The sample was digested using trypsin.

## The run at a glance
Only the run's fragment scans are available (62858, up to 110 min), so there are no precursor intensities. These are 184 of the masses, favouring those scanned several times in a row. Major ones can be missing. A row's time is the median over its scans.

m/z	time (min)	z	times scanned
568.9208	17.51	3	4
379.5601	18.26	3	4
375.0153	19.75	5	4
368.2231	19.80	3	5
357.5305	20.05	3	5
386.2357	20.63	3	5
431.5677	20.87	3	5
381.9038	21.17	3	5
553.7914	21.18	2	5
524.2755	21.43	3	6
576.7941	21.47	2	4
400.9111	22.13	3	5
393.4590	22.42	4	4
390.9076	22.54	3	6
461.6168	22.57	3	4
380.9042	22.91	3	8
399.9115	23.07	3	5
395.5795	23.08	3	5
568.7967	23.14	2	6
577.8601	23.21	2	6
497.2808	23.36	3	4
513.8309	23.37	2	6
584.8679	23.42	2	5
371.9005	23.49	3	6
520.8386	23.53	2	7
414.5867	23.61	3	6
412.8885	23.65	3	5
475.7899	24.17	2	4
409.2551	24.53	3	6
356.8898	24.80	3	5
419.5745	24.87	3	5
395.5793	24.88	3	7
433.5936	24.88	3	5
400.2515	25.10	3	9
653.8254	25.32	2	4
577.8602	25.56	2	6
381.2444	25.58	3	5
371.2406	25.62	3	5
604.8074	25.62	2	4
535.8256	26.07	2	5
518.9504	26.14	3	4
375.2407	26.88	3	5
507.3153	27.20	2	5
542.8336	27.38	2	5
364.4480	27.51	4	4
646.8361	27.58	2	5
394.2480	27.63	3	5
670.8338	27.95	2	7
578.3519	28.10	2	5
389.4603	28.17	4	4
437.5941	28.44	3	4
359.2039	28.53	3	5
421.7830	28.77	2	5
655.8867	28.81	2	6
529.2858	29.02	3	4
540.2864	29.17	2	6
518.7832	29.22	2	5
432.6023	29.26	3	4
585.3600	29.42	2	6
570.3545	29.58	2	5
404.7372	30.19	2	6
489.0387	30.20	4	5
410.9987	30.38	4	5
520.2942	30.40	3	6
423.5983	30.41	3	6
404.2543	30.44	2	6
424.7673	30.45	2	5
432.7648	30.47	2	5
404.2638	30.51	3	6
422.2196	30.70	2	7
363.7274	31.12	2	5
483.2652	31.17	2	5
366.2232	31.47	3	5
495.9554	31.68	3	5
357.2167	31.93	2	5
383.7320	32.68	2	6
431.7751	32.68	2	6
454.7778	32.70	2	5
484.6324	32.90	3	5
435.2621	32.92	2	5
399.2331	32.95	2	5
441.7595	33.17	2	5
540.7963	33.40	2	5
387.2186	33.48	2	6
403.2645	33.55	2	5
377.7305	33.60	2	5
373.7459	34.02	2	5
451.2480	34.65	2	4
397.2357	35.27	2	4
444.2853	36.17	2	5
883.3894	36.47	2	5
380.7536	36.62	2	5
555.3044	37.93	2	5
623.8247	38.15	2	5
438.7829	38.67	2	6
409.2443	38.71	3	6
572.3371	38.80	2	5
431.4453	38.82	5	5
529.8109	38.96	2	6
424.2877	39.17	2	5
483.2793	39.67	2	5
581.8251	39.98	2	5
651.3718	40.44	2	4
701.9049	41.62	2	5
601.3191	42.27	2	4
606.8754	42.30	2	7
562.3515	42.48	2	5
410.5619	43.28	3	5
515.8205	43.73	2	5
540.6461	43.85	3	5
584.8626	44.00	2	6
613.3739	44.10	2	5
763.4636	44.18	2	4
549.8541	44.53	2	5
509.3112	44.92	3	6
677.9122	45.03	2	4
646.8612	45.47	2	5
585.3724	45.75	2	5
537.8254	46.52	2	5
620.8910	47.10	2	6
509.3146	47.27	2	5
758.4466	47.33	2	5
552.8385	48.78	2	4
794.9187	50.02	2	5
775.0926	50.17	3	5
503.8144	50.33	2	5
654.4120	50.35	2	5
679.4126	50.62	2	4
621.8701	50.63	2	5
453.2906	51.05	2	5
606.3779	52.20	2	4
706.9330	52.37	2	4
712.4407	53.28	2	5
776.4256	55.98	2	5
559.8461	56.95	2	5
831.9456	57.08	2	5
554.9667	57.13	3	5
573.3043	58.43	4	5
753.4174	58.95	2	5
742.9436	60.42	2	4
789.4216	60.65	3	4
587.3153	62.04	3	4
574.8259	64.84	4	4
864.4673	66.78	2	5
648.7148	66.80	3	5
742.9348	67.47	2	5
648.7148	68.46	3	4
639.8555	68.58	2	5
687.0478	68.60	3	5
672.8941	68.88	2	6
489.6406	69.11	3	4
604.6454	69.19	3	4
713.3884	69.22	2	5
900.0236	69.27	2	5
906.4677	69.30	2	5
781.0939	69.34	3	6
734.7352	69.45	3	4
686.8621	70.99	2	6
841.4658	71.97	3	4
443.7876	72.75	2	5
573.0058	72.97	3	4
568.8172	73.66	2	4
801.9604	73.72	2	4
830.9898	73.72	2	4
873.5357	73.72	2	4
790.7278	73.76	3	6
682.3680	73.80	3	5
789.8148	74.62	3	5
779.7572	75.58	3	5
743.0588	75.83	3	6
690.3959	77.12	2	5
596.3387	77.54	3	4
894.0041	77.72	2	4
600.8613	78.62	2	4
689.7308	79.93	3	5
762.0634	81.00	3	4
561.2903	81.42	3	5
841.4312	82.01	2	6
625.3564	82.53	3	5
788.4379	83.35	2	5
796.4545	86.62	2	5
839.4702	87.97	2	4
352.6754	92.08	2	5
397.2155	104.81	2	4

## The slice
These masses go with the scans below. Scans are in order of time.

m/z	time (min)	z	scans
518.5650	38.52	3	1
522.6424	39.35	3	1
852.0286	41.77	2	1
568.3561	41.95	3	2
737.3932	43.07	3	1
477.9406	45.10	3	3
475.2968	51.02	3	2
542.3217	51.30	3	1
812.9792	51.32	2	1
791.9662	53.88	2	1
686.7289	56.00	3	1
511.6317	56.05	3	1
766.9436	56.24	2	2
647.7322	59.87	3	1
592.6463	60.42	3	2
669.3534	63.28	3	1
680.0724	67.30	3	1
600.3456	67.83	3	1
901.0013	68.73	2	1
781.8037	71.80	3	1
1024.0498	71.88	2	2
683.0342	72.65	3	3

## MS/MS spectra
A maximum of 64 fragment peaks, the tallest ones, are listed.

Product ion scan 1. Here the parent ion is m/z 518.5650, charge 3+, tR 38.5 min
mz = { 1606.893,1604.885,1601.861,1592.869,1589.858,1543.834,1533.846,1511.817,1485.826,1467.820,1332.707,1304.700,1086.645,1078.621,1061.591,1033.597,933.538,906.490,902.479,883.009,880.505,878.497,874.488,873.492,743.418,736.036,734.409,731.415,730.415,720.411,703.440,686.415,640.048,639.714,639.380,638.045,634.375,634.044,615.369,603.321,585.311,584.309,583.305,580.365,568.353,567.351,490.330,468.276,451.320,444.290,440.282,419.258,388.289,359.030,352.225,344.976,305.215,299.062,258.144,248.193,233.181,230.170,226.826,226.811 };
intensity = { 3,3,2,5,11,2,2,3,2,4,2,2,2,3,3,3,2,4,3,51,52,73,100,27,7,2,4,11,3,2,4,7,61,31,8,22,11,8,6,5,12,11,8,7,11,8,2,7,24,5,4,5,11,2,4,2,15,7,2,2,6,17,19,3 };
Rank 1: unassigned

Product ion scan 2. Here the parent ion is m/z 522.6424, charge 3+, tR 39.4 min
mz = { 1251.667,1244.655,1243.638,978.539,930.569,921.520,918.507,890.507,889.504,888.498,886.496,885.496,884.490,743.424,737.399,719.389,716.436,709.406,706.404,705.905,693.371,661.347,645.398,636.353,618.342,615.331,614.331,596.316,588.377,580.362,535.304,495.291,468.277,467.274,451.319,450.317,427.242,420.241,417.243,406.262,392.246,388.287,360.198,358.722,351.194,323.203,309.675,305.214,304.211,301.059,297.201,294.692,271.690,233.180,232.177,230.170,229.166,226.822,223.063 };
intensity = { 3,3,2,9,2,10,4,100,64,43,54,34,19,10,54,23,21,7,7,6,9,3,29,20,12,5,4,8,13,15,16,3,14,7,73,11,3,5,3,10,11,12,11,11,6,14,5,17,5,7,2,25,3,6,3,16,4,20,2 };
Rank 1: [+304.2071]-TETTIAGHK[+304.2071]
P(correct): 99%
Fragment assignments: 451.319 y1, 588.377 y2, 294.692 y2²⁺, 645.398 y3, 323.203 y3²⁺, 716.436 y4, 358.722 y4²⁺, 930.569 y6, 406.262 b1, 535.304 b2, 636.353 b3, 737.399 b4, 921.520 b6, 978.539 b7, 618.342 b3-H2O, 719.389 b4-H2O, 709.406 a4, 305.214 cleaved tag

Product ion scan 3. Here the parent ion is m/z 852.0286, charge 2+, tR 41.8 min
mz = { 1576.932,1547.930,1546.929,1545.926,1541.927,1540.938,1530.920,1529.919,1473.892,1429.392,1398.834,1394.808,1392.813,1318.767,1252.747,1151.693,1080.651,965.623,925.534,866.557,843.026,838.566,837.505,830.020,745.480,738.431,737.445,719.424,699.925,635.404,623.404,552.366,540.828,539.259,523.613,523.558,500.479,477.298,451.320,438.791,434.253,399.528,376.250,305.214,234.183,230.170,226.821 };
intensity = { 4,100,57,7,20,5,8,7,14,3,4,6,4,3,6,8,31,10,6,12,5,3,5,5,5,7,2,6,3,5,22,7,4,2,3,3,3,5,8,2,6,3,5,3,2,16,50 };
Rank 1: [+304.2071]-EK[+304.2071]VDATK[+304.2071]
P(correct): 99%
Fragment assignments: 451.320 y1, 552.366 y2, 623.404 y3, 738.431 y4, 837.505 y5, 635.404 y6²⁺, 434.253 b1, 866.557 b2, 965.623 b3, 1080.651 b4, 540.828 b4²⁺, 1151.693 b5, 1252.747 b6, 838.566 a2, 843.026 parent-H2O²⁺, 305.214 cleaved tag

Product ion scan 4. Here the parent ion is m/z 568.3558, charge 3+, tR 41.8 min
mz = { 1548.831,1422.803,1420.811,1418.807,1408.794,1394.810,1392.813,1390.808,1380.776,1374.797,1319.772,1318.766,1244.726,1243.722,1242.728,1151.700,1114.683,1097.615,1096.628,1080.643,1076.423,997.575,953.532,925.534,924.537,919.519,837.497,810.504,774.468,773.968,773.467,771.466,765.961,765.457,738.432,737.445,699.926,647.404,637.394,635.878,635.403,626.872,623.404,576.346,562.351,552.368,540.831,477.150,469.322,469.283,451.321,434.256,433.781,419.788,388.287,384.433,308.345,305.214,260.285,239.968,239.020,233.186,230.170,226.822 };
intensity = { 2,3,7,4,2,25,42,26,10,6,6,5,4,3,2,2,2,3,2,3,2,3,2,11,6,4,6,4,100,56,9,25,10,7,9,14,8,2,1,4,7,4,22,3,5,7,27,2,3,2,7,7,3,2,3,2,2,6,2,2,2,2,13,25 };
The same neutral mass as scan 3, in a different charge state and at about the same time. Shared peaks include that scan's b4²⁺, b5, y1, y2, y3, y4, y5 and y6²⁺.
Rank 1: [+304.2071]-EK[+304.2071]VDATK[+304.2071]
P(correct): 99%
Fragment assignments: 451.321 y1, 552.368 y2, 623.404 y3, 738.432 y4, 837.497 y5, 635.403 y6²⁺, 434.256 b1, 433.781 b2²⁺, 1080.643 b4, 540.831 b4²⁺, 1151.700 b5, 576.346 b5²⁺, 626.872 b6²⁺, 562.351 parent-H2O³⁺, 305.214 cleaved tag

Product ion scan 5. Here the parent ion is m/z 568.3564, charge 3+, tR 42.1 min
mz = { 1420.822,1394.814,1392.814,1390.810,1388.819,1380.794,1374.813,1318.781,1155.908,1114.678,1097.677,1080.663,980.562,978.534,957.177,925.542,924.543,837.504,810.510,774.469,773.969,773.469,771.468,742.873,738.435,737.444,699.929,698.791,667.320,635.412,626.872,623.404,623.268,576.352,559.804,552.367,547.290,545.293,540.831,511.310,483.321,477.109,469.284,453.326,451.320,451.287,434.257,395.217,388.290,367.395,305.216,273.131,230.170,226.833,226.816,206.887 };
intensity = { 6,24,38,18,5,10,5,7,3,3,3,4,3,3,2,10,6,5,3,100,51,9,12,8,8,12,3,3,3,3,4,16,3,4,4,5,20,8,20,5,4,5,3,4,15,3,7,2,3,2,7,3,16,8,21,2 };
Same precursor as scan 4 and at about the same time. Recurring here: that scan's b5²⁺, b6²⁺, y1, y2, y3, y4, y5 and y6²⁺.
Rank 1: [+304.2071]-EK[+304.2071]VDATK[+304.2071]
P(correct): 99%
Fragment assignments: 451.320 y1, 552.367 y2, 623.404 y3, 738.435 y4, 837.504 y5, 635.412 y6²⁺, 434.257 b1, 483.321 b3²⁺, 1080.663 b4, 540.831 b4²⁺, 576.352 b5²⁺, 626.872 b6²⁺, 305.216 cleaved tag

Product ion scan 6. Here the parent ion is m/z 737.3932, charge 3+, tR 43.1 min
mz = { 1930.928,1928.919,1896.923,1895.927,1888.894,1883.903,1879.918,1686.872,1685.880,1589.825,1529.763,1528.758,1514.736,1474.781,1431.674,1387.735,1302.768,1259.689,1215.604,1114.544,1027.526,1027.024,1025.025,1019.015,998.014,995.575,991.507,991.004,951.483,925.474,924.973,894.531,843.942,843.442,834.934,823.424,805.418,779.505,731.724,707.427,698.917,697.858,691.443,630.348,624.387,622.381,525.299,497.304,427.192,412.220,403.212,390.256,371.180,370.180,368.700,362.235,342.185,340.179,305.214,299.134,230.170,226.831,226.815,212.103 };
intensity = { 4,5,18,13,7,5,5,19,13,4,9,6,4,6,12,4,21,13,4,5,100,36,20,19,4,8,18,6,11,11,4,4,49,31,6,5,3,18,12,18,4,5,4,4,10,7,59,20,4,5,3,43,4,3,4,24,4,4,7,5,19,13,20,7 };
Rank 1: [+304.2071]-GYPNSQYTTDATK[+304.2071]R
P(correct): 99%
Fragment assignments: 779.505 y4, 390.256 y4²⁺, 894.531 y5, 995.575 y6, 1259.689 y8, 630.348 y8²⁺, 1474.781 y10, 1685.880 y12, 843.442 y12²⁺, 924.973 y13²⁺, 362.235 b1, 525.299 b2, 823.424 b5, 951.483 b6, 1114.544 b7, 1215.604 b8, 1431.674 b10, 691.443 y3-NH3, 834.934 y12-NH3²⁺, 805.418 b5-H2O, 497.304 a2, 731.724 parent-NH3³⁺, 299.134 internal-PNS, 427.192 internal-PNSQ, 305.214 cleaved tag, 843.942 y12²⁺+i, 1686.872 y12+i

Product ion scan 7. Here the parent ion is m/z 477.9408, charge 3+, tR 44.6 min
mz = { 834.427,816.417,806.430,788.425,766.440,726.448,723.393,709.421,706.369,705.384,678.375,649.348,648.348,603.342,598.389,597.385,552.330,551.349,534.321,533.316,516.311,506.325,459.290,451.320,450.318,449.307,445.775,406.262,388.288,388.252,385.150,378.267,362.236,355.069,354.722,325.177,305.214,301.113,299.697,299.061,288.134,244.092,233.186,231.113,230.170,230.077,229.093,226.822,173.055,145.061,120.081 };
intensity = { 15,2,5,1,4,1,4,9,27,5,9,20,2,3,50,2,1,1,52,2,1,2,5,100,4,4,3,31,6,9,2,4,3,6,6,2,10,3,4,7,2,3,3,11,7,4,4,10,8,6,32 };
Rank 1: [+304.2071]-TAGN[+0.9840]GQFK[+304.2071]
P(correct): 99%
Fragment assignments: 451.320 y1, 598.389 y2, 299.697 y2²⁺, 726.448 y3, 406.262 b1, 534.321 b3, 649.348 b4, 706.369 b5, 834.427 b6, 709.421 y3-NH3, 766.440 y4-NH3, 459.290 b2-H2O, 516.311 b3-H2O, 816.417 b6-H2O, 378.267 a1, 449.307 a2, 506.325 a3, 678.375 a5, 806.430 a6, 145.061 internal-GN[+0.9840]-CO, 173.055 internal-GN[+0.9840], 230.077 internal-GN[+0.9840]G, 244.092 internal-AGN[+0.9840], 301.113 internal-N[+0.9840]GQ, 120.081 F immonium, 305.214 cleaved tag

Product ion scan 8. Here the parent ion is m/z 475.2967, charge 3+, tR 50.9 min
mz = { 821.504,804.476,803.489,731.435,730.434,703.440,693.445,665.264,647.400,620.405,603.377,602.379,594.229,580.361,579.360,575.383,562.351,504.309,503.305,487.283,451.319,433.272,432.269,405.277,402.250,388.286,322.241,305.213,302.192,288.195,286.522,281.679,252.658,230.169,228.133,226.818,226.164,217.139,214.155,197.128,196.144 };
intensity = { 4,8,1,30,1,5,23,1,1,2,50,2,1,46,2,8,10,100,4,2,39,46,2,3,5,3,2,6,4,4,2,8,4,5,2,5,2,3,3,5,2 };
Rank 1: [+304.2071]-QAVQIEK[+304.2071]
P(correct): 99%
Fragment assignments: 451.319 y1, 226.164 y1²⁺, 580.361 y2, 693.445 y3, 821.504 y4, 433.272 b1, 504.309 b2, 603.377 b3, 731.435 b4, 562.351 y2-H2O, 281.679 y2-H2O²⁺, 803.489 y4-H2O, 804.476 y4-NH3, 402.250 y4-H2O²⁺, 487.283 b2-NH3, 405.277 a1, 575.383 a3, 703.440 a4, 228.133 internal-VQ, 305.213 cleaved tag

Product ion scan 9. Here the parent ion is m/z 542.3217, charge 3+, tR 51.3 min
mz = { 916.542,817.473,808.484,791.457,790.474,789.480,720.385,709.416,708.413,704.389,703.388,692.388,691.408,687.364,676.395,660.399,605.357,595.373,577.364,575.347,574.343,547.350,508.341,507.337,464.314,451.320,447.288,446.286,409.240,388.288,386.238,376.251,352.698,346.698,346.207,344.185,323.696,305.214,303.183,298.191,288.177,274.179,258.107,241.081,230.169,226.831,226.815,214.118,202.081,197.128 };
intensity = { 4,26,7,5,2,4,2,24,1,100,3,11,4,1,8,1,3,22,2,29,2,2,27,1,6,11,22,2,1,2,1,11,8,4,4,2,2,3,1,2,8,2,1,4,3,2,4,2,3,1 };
Rank 1: [+304.2071]-AAQEIVNSGK[+304.2071]
P(correct): 99%
Fragment assignments: 451.320 y1, 508.341 y2, 595.373 y3, 298.191 y3²⁺, 709.416 y4, 808.484 y5, 376.251 b1, 447.288 b2, 575.347 b3, 704.389 b4, 817.473 b5, 916.542 b6, 577.364 y3-H2O, 691.408 y4-H2O, 692.388 y4-NH3, 346.207 y4-H2O²⁺, 346.698 y4-NH3²⁺, 790.474 y5-H2O, 791.457 y5-NH3, 687.364 b4-NH3, 547.350 a3, 676.395 a4, 789.480 a5, 202.081 internal-NS, 214.118 internal-VN, 258.107 internal-QE, 305.214 cleaved tag

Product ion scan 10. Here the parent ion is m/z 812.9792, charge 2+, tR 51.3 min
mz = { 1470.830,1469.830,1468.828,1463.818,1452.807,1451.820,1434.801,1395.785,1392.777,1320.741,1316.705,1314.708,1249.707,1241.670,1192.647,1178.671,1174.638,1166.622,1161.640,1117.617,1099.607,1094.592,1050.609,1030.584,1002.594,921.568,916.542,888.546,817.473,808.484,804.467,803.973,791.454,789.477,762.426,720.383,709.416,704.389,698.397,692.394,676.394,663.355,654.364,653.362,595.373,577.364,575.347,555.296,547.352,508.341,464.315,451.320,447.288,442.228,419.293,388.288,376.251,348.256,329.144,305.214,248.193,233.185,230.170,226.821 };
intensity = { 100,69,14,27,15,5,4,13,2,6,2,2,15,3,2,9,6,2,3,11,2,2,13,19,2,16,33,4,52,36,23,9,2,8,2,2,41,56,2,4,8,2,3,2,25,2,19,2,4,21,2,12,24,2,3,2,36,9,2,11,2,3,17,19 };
Same neutral mass as scan 9, at another charge and at about the same time. The peaks in common include scan 9's b4, b5, b6, y1, y2, y3, y4 and y5.
Rank 1: [+304.2071]-AAQEIVNSGK[+304.2071]
P(correct): 99%
Fragment assignments: 451.320 y1, 508.341 y2, 595.373 y3, 709.416 y4, 808.484 y5, 921.568 y6, 1050.609 y7, 1178.671 y8, 1249.707 y9, 376.251 b1, 447.288 b2, 575.347 b3, 704.389 b4, 817.473 b5, 916.542 b6, 1030.584 b7, 1117.617 b8, 1174.638 b9, 577.364 y3-H2O, 692.394 y4-NH3, 791.454 y5-NH3, 1161.640 y8-NH3, 1099.607 b8-H2O, 348.256 a1, 419.293 a2, 547.352 a3, 676.394 a4, 789.477 a5, 888.546 a6, 1002.594 a7, 803.973 parent-H2O²⁺, 804.467 parent-NH3²⁺, 329.144 internal-AQE, 442.228 internal-AQEI, 305.214 cleaved tag

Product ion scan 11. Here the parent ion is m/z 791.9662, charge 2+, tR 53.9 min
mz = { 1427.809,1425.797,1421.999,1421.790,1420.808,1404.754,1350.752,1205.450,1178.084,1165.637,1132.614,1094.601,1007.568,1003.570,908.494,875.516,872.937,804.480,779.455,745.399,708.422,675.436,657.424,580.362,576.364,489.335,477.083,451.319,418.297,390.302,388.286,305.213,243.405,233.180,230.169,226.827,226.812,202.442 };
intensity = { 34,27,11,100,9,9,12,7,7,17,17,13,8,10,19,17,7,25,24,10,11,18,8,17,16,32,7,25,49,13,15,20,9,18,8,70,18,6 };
Rank 1: [+304.2071]-IASVEAQEK[+304.2071]
P(correct): 99%
Fragment assignments: 451.319 y1, 580.362 y2, 708.422 y3, 779.455 y4, 908.494 y5, 1007.568 y6, 1094.601 y7, 1165.637 y8, 418.297 b1, 489.335 b2, 576.364 b3, 675.436 b4, 804.480 b5, 875.516 b6, 1003.570 b7, 1132.614 b8, 657.424 b4-H2O, 390.302 a1, 305.213 cleaved tag

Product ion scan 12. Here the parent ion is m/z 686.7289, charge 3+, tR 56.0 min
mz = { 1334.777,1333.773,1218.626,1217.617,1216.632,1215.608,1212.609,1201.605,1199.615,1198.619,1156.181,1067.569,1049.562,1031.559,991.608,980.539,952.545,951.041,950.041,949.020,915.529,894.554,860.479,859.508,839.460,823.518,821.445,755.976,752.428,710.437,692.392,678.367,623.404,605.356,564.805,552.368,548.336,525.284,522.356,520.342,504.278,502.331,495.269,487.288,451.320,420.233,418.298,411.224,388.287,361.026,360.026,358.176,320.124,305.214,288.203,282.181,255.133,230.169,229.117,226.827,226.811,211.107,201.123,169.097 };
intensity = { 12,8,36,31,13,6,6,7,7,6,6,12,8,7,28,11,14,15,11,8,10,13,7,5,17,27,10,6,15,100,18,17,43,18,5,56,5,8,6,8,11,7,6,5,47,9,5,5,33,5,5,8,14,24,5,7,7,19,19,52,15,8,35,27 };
Rank 1: EVFGDK[+304.2071]SPAISATK[+304.2071]
P(correct): 99%
Fragment assignments: 451.320 y1, 552.368 y2, 623.404 y3, 710.437 y4, 823.518 y5, 894.554 y6, 991.608 y7, 755.976 y9²⁺, 915.529 y12²⁺, 229.117 b2, 980.539 b6, 1067.569 b7, 211.107 b2-H2O, 358.176 b3-H2O, 1049.562 b7-H2O, 525.284 b7-H2O²⁺, 1218.626 b9-NH3, 201.123 a2, 952.545 a6, 169.097 internal-PA, 282.181 internal-PAI, 320.124 internal-FGD, 502.331 internal-K[+304.2071]S-H2O, 520.342 internal-K[+304.2071]S, 548.336 internal-DK[+304.2071], 605.356 internal-GDK[+304.2071], 692.392 internal-GDK[+304.2071]S, 752.428 internal-FGDK[+304.2071], 305.214 cleaved tag

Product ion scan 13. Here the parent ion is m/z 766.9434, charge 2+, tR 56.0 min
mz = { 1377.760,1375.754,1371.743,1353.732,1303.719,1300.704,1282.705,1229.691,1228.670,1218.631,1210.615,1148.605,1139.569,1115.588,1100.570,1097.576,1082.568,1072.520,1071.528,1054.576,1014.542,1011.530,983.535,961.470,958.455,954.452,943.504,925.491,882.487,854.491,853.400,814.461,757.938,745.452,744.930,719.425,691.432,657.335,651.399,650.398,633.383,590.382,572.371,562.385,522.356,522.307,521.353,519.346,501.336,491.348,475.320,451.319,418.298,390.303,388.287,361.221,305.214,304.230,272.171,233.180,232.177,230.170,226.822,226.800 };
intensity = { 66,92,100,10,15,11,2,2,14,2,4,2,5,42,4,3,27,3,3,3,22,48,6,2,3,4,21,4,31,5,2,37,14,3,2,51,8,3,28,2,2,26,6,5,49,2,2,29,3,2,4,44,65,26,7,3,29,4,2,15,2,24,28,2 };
Rank 1: [+304.2071]-LTAEYEAK[+304.2071]
P(correct): 99%
Fragment assignments: 451.319 y1, 522.356 y2, 651.399 y3, 814.461 y4, 943.504 y5, 1014.542 y6, 1115.588 y7, 418.298 b1, 519.346 b2, 590.382 b3, 719.425 b4, 882.487 b5, 1011.530 b6, 1082.568 b7, 633.383 y3-H2O, 925.491 y5-H2O, 1097.576 y7-H2O, 501.336 b2-H2O, 572.371 b3-H2O, 390.303 a1, 491.348 a2, 562.385 a3, 691.432 a4, 854.491 a5, 983.535 a6, 1054.576 a7, 757.938 parent-H2O²⁺, 305.214 cleaved tag

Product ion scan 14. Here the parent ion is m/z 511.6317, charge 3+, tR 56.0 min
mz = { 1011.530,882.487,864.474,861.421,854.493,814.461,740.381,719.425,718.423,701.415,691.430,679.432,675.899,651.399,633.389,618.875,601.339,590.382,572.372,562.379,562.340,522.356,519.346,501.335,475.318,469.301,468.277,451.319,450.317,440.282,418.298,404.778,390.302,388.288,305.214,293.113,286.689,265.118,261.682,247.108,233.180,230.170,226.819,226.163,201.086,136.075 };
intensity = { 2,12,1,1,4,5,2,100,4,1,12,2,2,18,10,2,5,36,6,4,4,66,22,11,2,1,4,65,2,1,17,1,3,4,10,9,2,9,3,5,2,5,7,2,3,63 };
The same neutral mass as scan 13, in a different charge state and at about the same time. Recurring here: scan 13's b3, b4, b5, b6, y1, y2, y3 and y4.
Rank 1: [+304.2071]-LTAEYEAK[+304.2071]
P(correct): 99%
Fragment assignments: 451.319 y1, 226.163 y1²⁺, 522.356 y2, 261.682 y2²⁺, 651.399 y3, 814.461 y4, 418.298 b1, 519.346 b2, 590.382 b3, 719.425 b4, 882.487 b5, 1011.530 b6, 633.389 y3-H2O, 501.335 b2-H2O, 572.372 b3-H2O, 701.415 b4-H2O, 864.474 b5-H2O, 390.302 a1, 691.430 a4, 854.493 a5, 201.086 internal-AE, 265.118 internal-EY-CO, 293.113 internal-EY, 136.075 Y immonium, 305.214 cleaved tag

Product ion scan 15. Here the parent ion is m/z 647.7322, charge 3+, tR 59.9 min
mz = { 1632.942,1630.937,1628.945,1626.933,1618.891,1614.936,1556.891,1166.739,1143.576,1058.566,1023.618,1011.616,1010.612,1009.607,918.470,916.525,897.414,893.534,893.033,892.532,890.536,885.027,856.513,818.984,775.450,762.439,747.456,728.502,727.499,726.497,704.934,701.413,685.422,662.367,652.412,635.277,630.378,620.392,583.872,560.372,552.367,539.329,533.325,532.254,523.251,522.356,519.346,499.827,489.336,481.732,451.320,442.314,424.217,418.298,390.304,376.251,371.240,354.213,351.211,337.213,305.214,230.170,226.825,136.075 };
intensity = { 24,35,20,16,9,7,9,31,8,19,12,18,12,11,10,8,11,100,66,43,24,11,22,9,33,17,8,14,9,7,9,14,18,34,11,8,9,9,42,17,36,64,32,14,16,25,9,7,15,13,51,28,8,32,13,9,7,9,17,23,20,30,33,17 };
Rank 1: [+304.2071]-LDQ[+0.9840]LPADK[+304.2071]K[+304.2071]
P(correct): 99%
Fragment assignments: 451.320 y1, 442.314 y2²⁺, 499.827 y3²⁺, 1166.739 y5, 583.872 y5²⁺, 704.934 y7²⁺, 418.298 b1, 533.325 b2, 662.367 b3, 775.450 b4, 1058.566 b7, 390.304 a1, 747.456 a4, 305.214 cleaved tag

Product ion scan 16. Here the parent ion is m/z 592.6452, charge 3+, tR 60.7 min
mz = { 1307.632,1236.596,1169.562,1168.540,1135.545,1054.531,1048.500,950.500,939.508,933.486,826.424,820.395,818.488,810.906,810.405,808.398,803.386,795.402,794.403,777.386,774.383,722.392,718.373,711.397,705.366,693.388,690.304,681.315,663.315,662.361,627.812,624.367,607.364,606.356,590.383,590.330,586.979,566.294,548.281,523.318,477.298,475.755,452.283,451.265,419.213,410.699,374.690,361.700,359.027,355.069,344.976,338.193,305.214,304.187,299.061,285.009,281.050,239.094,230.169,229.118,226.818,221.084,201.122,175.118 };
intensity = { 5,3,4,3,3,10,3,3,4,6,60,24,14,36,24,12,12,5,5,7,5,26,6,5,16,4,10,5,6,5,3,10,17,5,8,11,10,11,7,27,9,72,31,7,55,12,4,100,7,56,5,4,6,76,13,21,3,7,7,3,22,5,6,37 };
Rank 1: [+304.2071]-FATSDLN[+0.9840]DLYRR
P(correct): 99%
Fragment assignments: 175.118 y1, 607.364 y4, 304.187 y4²⁺, 722.392 y5, 361.700 y5²⁺, 419.213 y6²⁺, 950.500 y7, 475.755 y7²⁺, 452.283 b1, 523.318 b2, 624.367 b3, 711.397 b4, 826.424 b5, 939.508 b6, 1054.531 b7, 1169.562 b8, 705.366 y5-NH3, 820.395 y6-NH3, 410.699 y6-NH3²⁺, 1048.500 y8-NH3, 606.356 b3-H2O, 693.388 b4-H2O, 201.122 internal-DL-CO, 229.118 internal-DL, 548.281 internal-DLYR, 305.214 cleaved tag

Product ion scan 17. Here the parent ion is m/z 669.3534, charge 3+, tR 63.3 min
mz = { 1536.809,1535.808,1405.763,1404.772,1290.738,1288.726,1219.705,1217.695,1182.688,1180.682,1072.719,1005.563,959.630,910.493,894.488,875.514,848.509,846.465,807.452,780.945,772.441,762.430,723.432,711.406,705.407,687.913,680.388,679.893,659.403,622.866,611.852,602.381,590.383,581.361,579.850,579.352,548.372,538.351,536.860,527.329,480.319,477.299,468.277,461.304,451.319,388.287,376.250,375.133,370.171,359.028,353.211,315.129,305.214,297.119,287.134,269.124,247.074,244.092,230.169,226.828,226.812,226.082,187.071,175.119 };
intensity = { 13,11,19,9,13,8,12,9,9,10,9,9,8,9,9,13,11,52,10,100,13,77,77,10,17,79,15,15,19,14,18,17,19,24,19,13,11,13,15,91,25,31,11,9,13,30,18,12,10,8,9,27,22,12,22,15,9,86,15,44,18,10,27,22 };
Rank 1: ADGAMDAGNMLK[+304.2071]PALAR
P(correct): 99%
Fragment assignments: 175.119 y1, 527.329 y5, 959.630 y6, 480.319 y6²⁺, 1072.719 y7, 536.860 y7²⁺, 602.381 y8²⁺, 659.403 y9²⁺, 687.913 y10²⁺, 723.432 y11²⁺, 780.945 y12²⁺, 846.465 y13²⁺, 910.493 y15²⁺, 187.071 b2, 244.092 b3, 315.129 b4, 226.082 b3-H2O, 297.119 b4-H2O, 287.134 a4, 247.074 internal-MD, 375.133 internal-DGAM, 305.214 cleaved tag

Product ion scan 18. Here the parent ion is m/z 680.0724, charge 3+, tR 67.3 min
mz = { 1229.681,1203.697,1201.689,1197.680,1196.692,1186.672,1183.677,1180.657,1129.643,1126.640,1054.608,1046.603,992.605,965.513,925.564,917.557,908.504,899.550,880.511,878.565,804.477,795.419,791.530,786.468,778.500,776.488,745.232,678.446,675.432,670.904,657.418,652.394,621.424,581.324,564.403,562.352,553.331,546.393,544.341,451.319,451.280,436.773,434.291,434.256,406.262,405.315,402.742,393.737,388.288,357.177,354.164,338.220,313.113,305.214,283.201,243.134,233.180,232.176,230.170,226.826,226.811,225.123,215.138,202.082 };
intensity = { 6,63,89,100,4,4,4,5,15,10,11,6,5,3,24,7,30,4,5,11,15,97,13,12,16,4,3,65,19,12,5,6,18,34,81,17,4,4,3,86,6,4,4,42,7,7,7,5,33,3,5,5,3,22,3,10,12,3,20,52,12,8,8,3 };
Rank 1: ELEK[+304.2071]LENSLGGIK[+304.2071]
P(correct): 95%
Fragment assignments: 451.319 y1, 564.403 y2, 621.424 y3, 678.446 y4, 791.530 y5, 878.565 y6, 992.605 y7, 243.134 b2, 804.477 b4, 402.742 b4²⁺, 917.557 b5, 1046.603 b6, 434.291 y1-NH3, 546.393 y2-H2O, 225.123 b2-H2O, 354.164 b3-H2O, 786.468 b4-H2O, 393.737 b4-H2O²⁺, 899.550 b5-H2O, 215.138 a2, 776.488 a4, 357.177 internal-LEN, 675.432 internal-LEK[+304.2071], 305.214 cleaved tag

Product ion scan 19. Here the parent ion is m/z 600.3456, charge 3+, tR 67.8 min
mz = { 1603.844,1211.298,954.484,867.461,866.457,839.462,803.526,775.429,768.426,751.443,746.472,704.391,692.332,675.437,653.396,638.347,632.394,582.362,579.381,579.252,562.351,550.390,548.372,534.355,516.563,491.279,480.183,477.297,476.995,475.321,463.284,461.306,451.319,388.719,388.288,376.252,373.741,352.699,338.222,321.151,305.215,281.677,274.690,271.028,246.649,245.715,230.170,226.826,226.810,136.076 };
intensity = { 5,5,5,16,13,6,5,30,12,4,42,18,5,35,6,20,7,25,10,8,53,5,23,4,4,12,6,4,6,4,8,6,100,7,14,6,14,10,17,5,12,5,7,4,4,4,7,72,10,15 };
Rank 1: [+304.2071]-GTVIAVDAN[+0.9840]AMK[+304.2071]
P(correct): 99%
Fragment assignments: 451.319 y1, 582.362 y2, 653.396 y3, 768.426 y4, 839.462 y5, 954.484 y6, 463.284 b2, 562.351 b3, 675.437 b4, 746.472 b5, 534.355 a3, 305.215 cleaved tag

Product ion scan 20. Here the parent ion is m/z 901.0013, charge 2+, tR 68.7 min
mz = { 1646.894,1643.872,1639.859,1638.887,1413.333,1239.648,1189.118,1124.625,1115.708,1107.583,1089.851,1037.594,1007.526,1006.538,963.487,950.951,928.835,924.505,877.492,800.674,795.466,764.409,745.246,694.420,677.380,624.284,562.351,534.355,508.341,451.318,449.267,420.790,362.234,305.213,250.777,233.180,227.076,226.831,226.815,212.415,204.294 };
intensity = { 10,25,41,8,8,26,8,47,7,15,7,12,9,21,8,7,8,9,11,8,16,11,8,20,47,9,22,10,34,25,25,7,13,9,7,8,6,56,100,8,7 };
Rank 1: [+304.2071]-GSIN[+0.9840]SLETWGK[+304.2071]
P(correct): 99%
Fragment assignments: 451.318 y1, 508.341 y2, 694.420 y3, 795.466 y4, 924.505 y5, 1037.594 y6, 1124.625 y7, 1239.648 y8, 362.234 b1, 449.267 b2, 562.351 b3, 677.380 b4, 764.409 b5, 877.492 b6, 1006.538 b7, 1107.583 b8, 534.355 a3, 305.213 cleaved tag

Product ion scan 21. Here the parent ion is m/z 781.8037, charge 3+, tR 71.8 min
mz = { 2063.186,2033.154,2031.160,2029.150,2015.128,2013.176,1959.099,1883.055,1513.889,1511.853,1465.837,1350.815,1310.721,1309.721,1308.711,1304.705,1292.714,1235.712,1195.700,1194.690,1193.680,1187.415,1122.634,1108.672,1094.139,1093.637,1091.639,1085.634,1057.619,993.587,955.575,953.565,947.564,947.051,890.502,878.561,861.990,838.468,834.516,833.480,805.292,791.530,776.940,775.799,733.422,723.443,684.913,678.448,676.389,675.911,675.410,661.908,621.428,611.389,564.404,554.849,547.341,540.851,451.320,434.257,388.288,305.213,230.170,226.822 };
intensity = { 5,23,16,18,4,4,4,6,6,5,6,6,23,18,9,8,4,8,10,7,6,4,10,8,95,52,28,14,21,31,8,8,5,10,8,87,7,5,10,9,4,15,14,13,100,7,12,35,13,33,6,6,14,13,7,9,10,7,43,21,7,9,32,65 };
Relative to scan 18, the neutral mass is about 305.19 Da heavier. The peaks in common include scan 18's y1, y2, y3, y4, y5 and y6.
Rank 1: [+304.2071]-ELEK[+304.2071]LEN[+0.9840]SLGGIK[+304.2071]
P(correct): 99%
Fragment assignments: 451.320 y1, 564.404 y2, 621.428 y3, 678.448 y4, 791.530 y5, 878.561 y6, 993.587 y7, 1122.634 y8, 1235.712 y9, 834.516 y10²⁺, 955.575 y12²⁺, 434.257 b1, 547.341 b2, 676.389 b3, 554.849 b4²⁺, 611.389 b5²⁺, 1350.815 b6, 675.911 b6²⁺, 1465.837 b7, 733.422 b7²⁺, 776.940 b8²⁺, 833.480 b9²⁺, 861.990 b10²⁺, 890.502 b11²⁺, 947.051 b12²⁺, 775.799 parent-H2O³⁺, 305.213 cleaved tag

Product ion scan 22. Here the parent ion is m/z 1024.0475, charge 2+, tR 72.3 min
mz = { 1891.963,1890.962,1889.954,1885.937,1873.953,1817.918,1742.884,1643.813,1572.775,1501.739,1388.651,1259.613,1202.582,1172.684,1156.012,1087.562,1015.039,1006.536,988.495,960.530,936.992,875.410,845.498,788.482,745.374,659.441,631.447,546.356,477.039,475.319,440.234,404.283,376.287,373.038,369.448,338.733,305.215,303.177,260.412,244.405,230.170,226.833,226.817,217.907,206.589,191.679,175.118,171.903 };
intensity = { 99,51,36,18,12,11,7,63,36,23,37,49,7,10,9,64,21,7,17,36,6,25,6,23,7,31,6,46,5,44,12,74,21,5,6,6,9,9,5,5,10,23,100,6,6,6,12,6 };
Rank 1: [+304.2071]-VAALEGDVLGSYQHGAR
P(correct): 99%
Fragment assignments: 175.118 y1, 303.177 y3, 440.234 y4, 875.410 y8, 988.495 y9, 1087.562 y10, 1202.582 y11, 1259.613 y12, 1388.651 y13, 1501.739 y14, 1572.775 y15, 1643.813 y16, 404.283 b1, 475.319 b2, 546.356 b3, 659.441 b4, 788.482 b5, 845.498 b6, 960.530 b7, 1172.684 b9, 936.992 b16²⁺, 376.287 a1, 631.447 a4, 1015.039 parent-H2O²⁺, 305.215 cleaved tag

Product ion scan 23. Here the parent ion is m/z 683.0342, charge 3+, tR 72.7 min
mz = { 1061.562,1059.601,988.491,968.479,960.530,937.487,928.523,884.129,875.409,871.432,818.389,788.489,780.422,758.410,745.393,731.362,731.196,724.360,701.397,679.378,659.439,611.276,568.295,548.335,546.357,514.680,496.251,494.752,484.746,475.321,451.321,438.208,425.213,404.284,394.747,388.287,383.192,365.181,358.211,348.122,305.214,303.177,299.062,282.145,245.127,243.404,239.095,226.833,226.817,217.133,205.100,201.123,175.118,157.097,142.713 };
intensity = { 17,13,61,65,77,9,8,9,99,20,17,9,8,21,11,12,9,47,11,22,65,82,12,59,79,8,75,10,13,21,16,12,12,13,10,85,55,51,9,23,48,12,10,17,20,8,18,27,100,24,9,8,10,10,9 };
The same neutral mass as scan 22, in a different charge state and at about the same time. Shared peaks include that scan's b3, b4, b5, b7, y1, y3, y8 and y9.
Rank 1: [+304.2071]-VAALEGDVLGSYQHGAR
P(correct): 99%
Fragment assignments: 175.118 y1, 303.177 y3, 568.295 y5, 731.362 y6, 818.389 y7, 875.409 y8, 438.208 y8²⁺, 988.491 y9, 494.752 y9²⁺, 404.284 b1, 475.321 b2, 546.357 b3, 659.439 b4, 788.489 b5, 960.530 b7, 1059.601 b8, 305.214 cleaved tag

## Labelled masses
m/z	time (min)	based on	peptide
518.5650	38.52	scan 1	no label
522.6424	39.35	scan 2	[+304.2071]-TETTIAGHK[+304.2071]
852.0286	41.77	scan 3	[+304.2071]-EK[+304.2071]VDATK[+304.2071]
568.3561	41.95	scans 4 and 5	[+304.2071]-EK[+304.2071]VDATK[+304.2071]
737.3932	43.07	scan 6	[+304.2071]-GYPNSQYTTDATK[+304.2071]R
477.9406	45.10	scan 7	[+304.2071]-TAGN[+0.9840]GQFK[+304.2071]
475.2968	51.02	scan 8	[+304.2071]-QAVQIEK[+304.2071]
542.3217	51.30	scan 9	[+304.2071]-AAQEIVNSGK[+304.2071]
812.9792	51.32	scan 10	[+304.2071]-AAQEIVNSGK[+304.2071]
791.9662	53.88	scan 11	[+304.2071]-IASVEAQEK[+304.2071]
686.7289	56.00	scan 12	EVFGDK[+304.2071]SPAISATK[+304.2071]
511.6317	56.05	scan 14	[+304.2071]-LTAEYEAK[+304.2071]
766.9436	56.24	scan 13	[+304.2071]-LTAEYEAK[+304.2071]
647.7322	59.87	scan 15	[+304.2071]-LDQ[+0.9840]LPADK[+304.2071]K[+304.2071]
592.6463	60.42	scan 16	[+304.2071]-FATSDLN[+0.9840]DLYRR
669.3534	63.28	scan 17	ADGAMDAGNMLK[+304.2071]PALAR
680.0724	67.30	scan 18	ELEK[+304.2071]LENSLGGIK[+304.2071]
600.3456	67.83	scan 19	[+304.2071]-GTVIAVDAN[+0.9840]AMK[+304.2071]
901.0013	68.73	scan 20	[+304.2071]-GSIN[+0.9840]SLETWGK[+304.2071]
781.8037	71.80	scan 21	[+304.2071]-ELEK[+304.2071]LEN[+0.9840]SLGGIK[+304.2071]
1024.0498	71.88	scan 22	[+304.2071]-VAALEGDVLGSYQHGAR
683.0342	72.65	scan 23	[+304.2071]-VAALEGDVLGSYQHGAR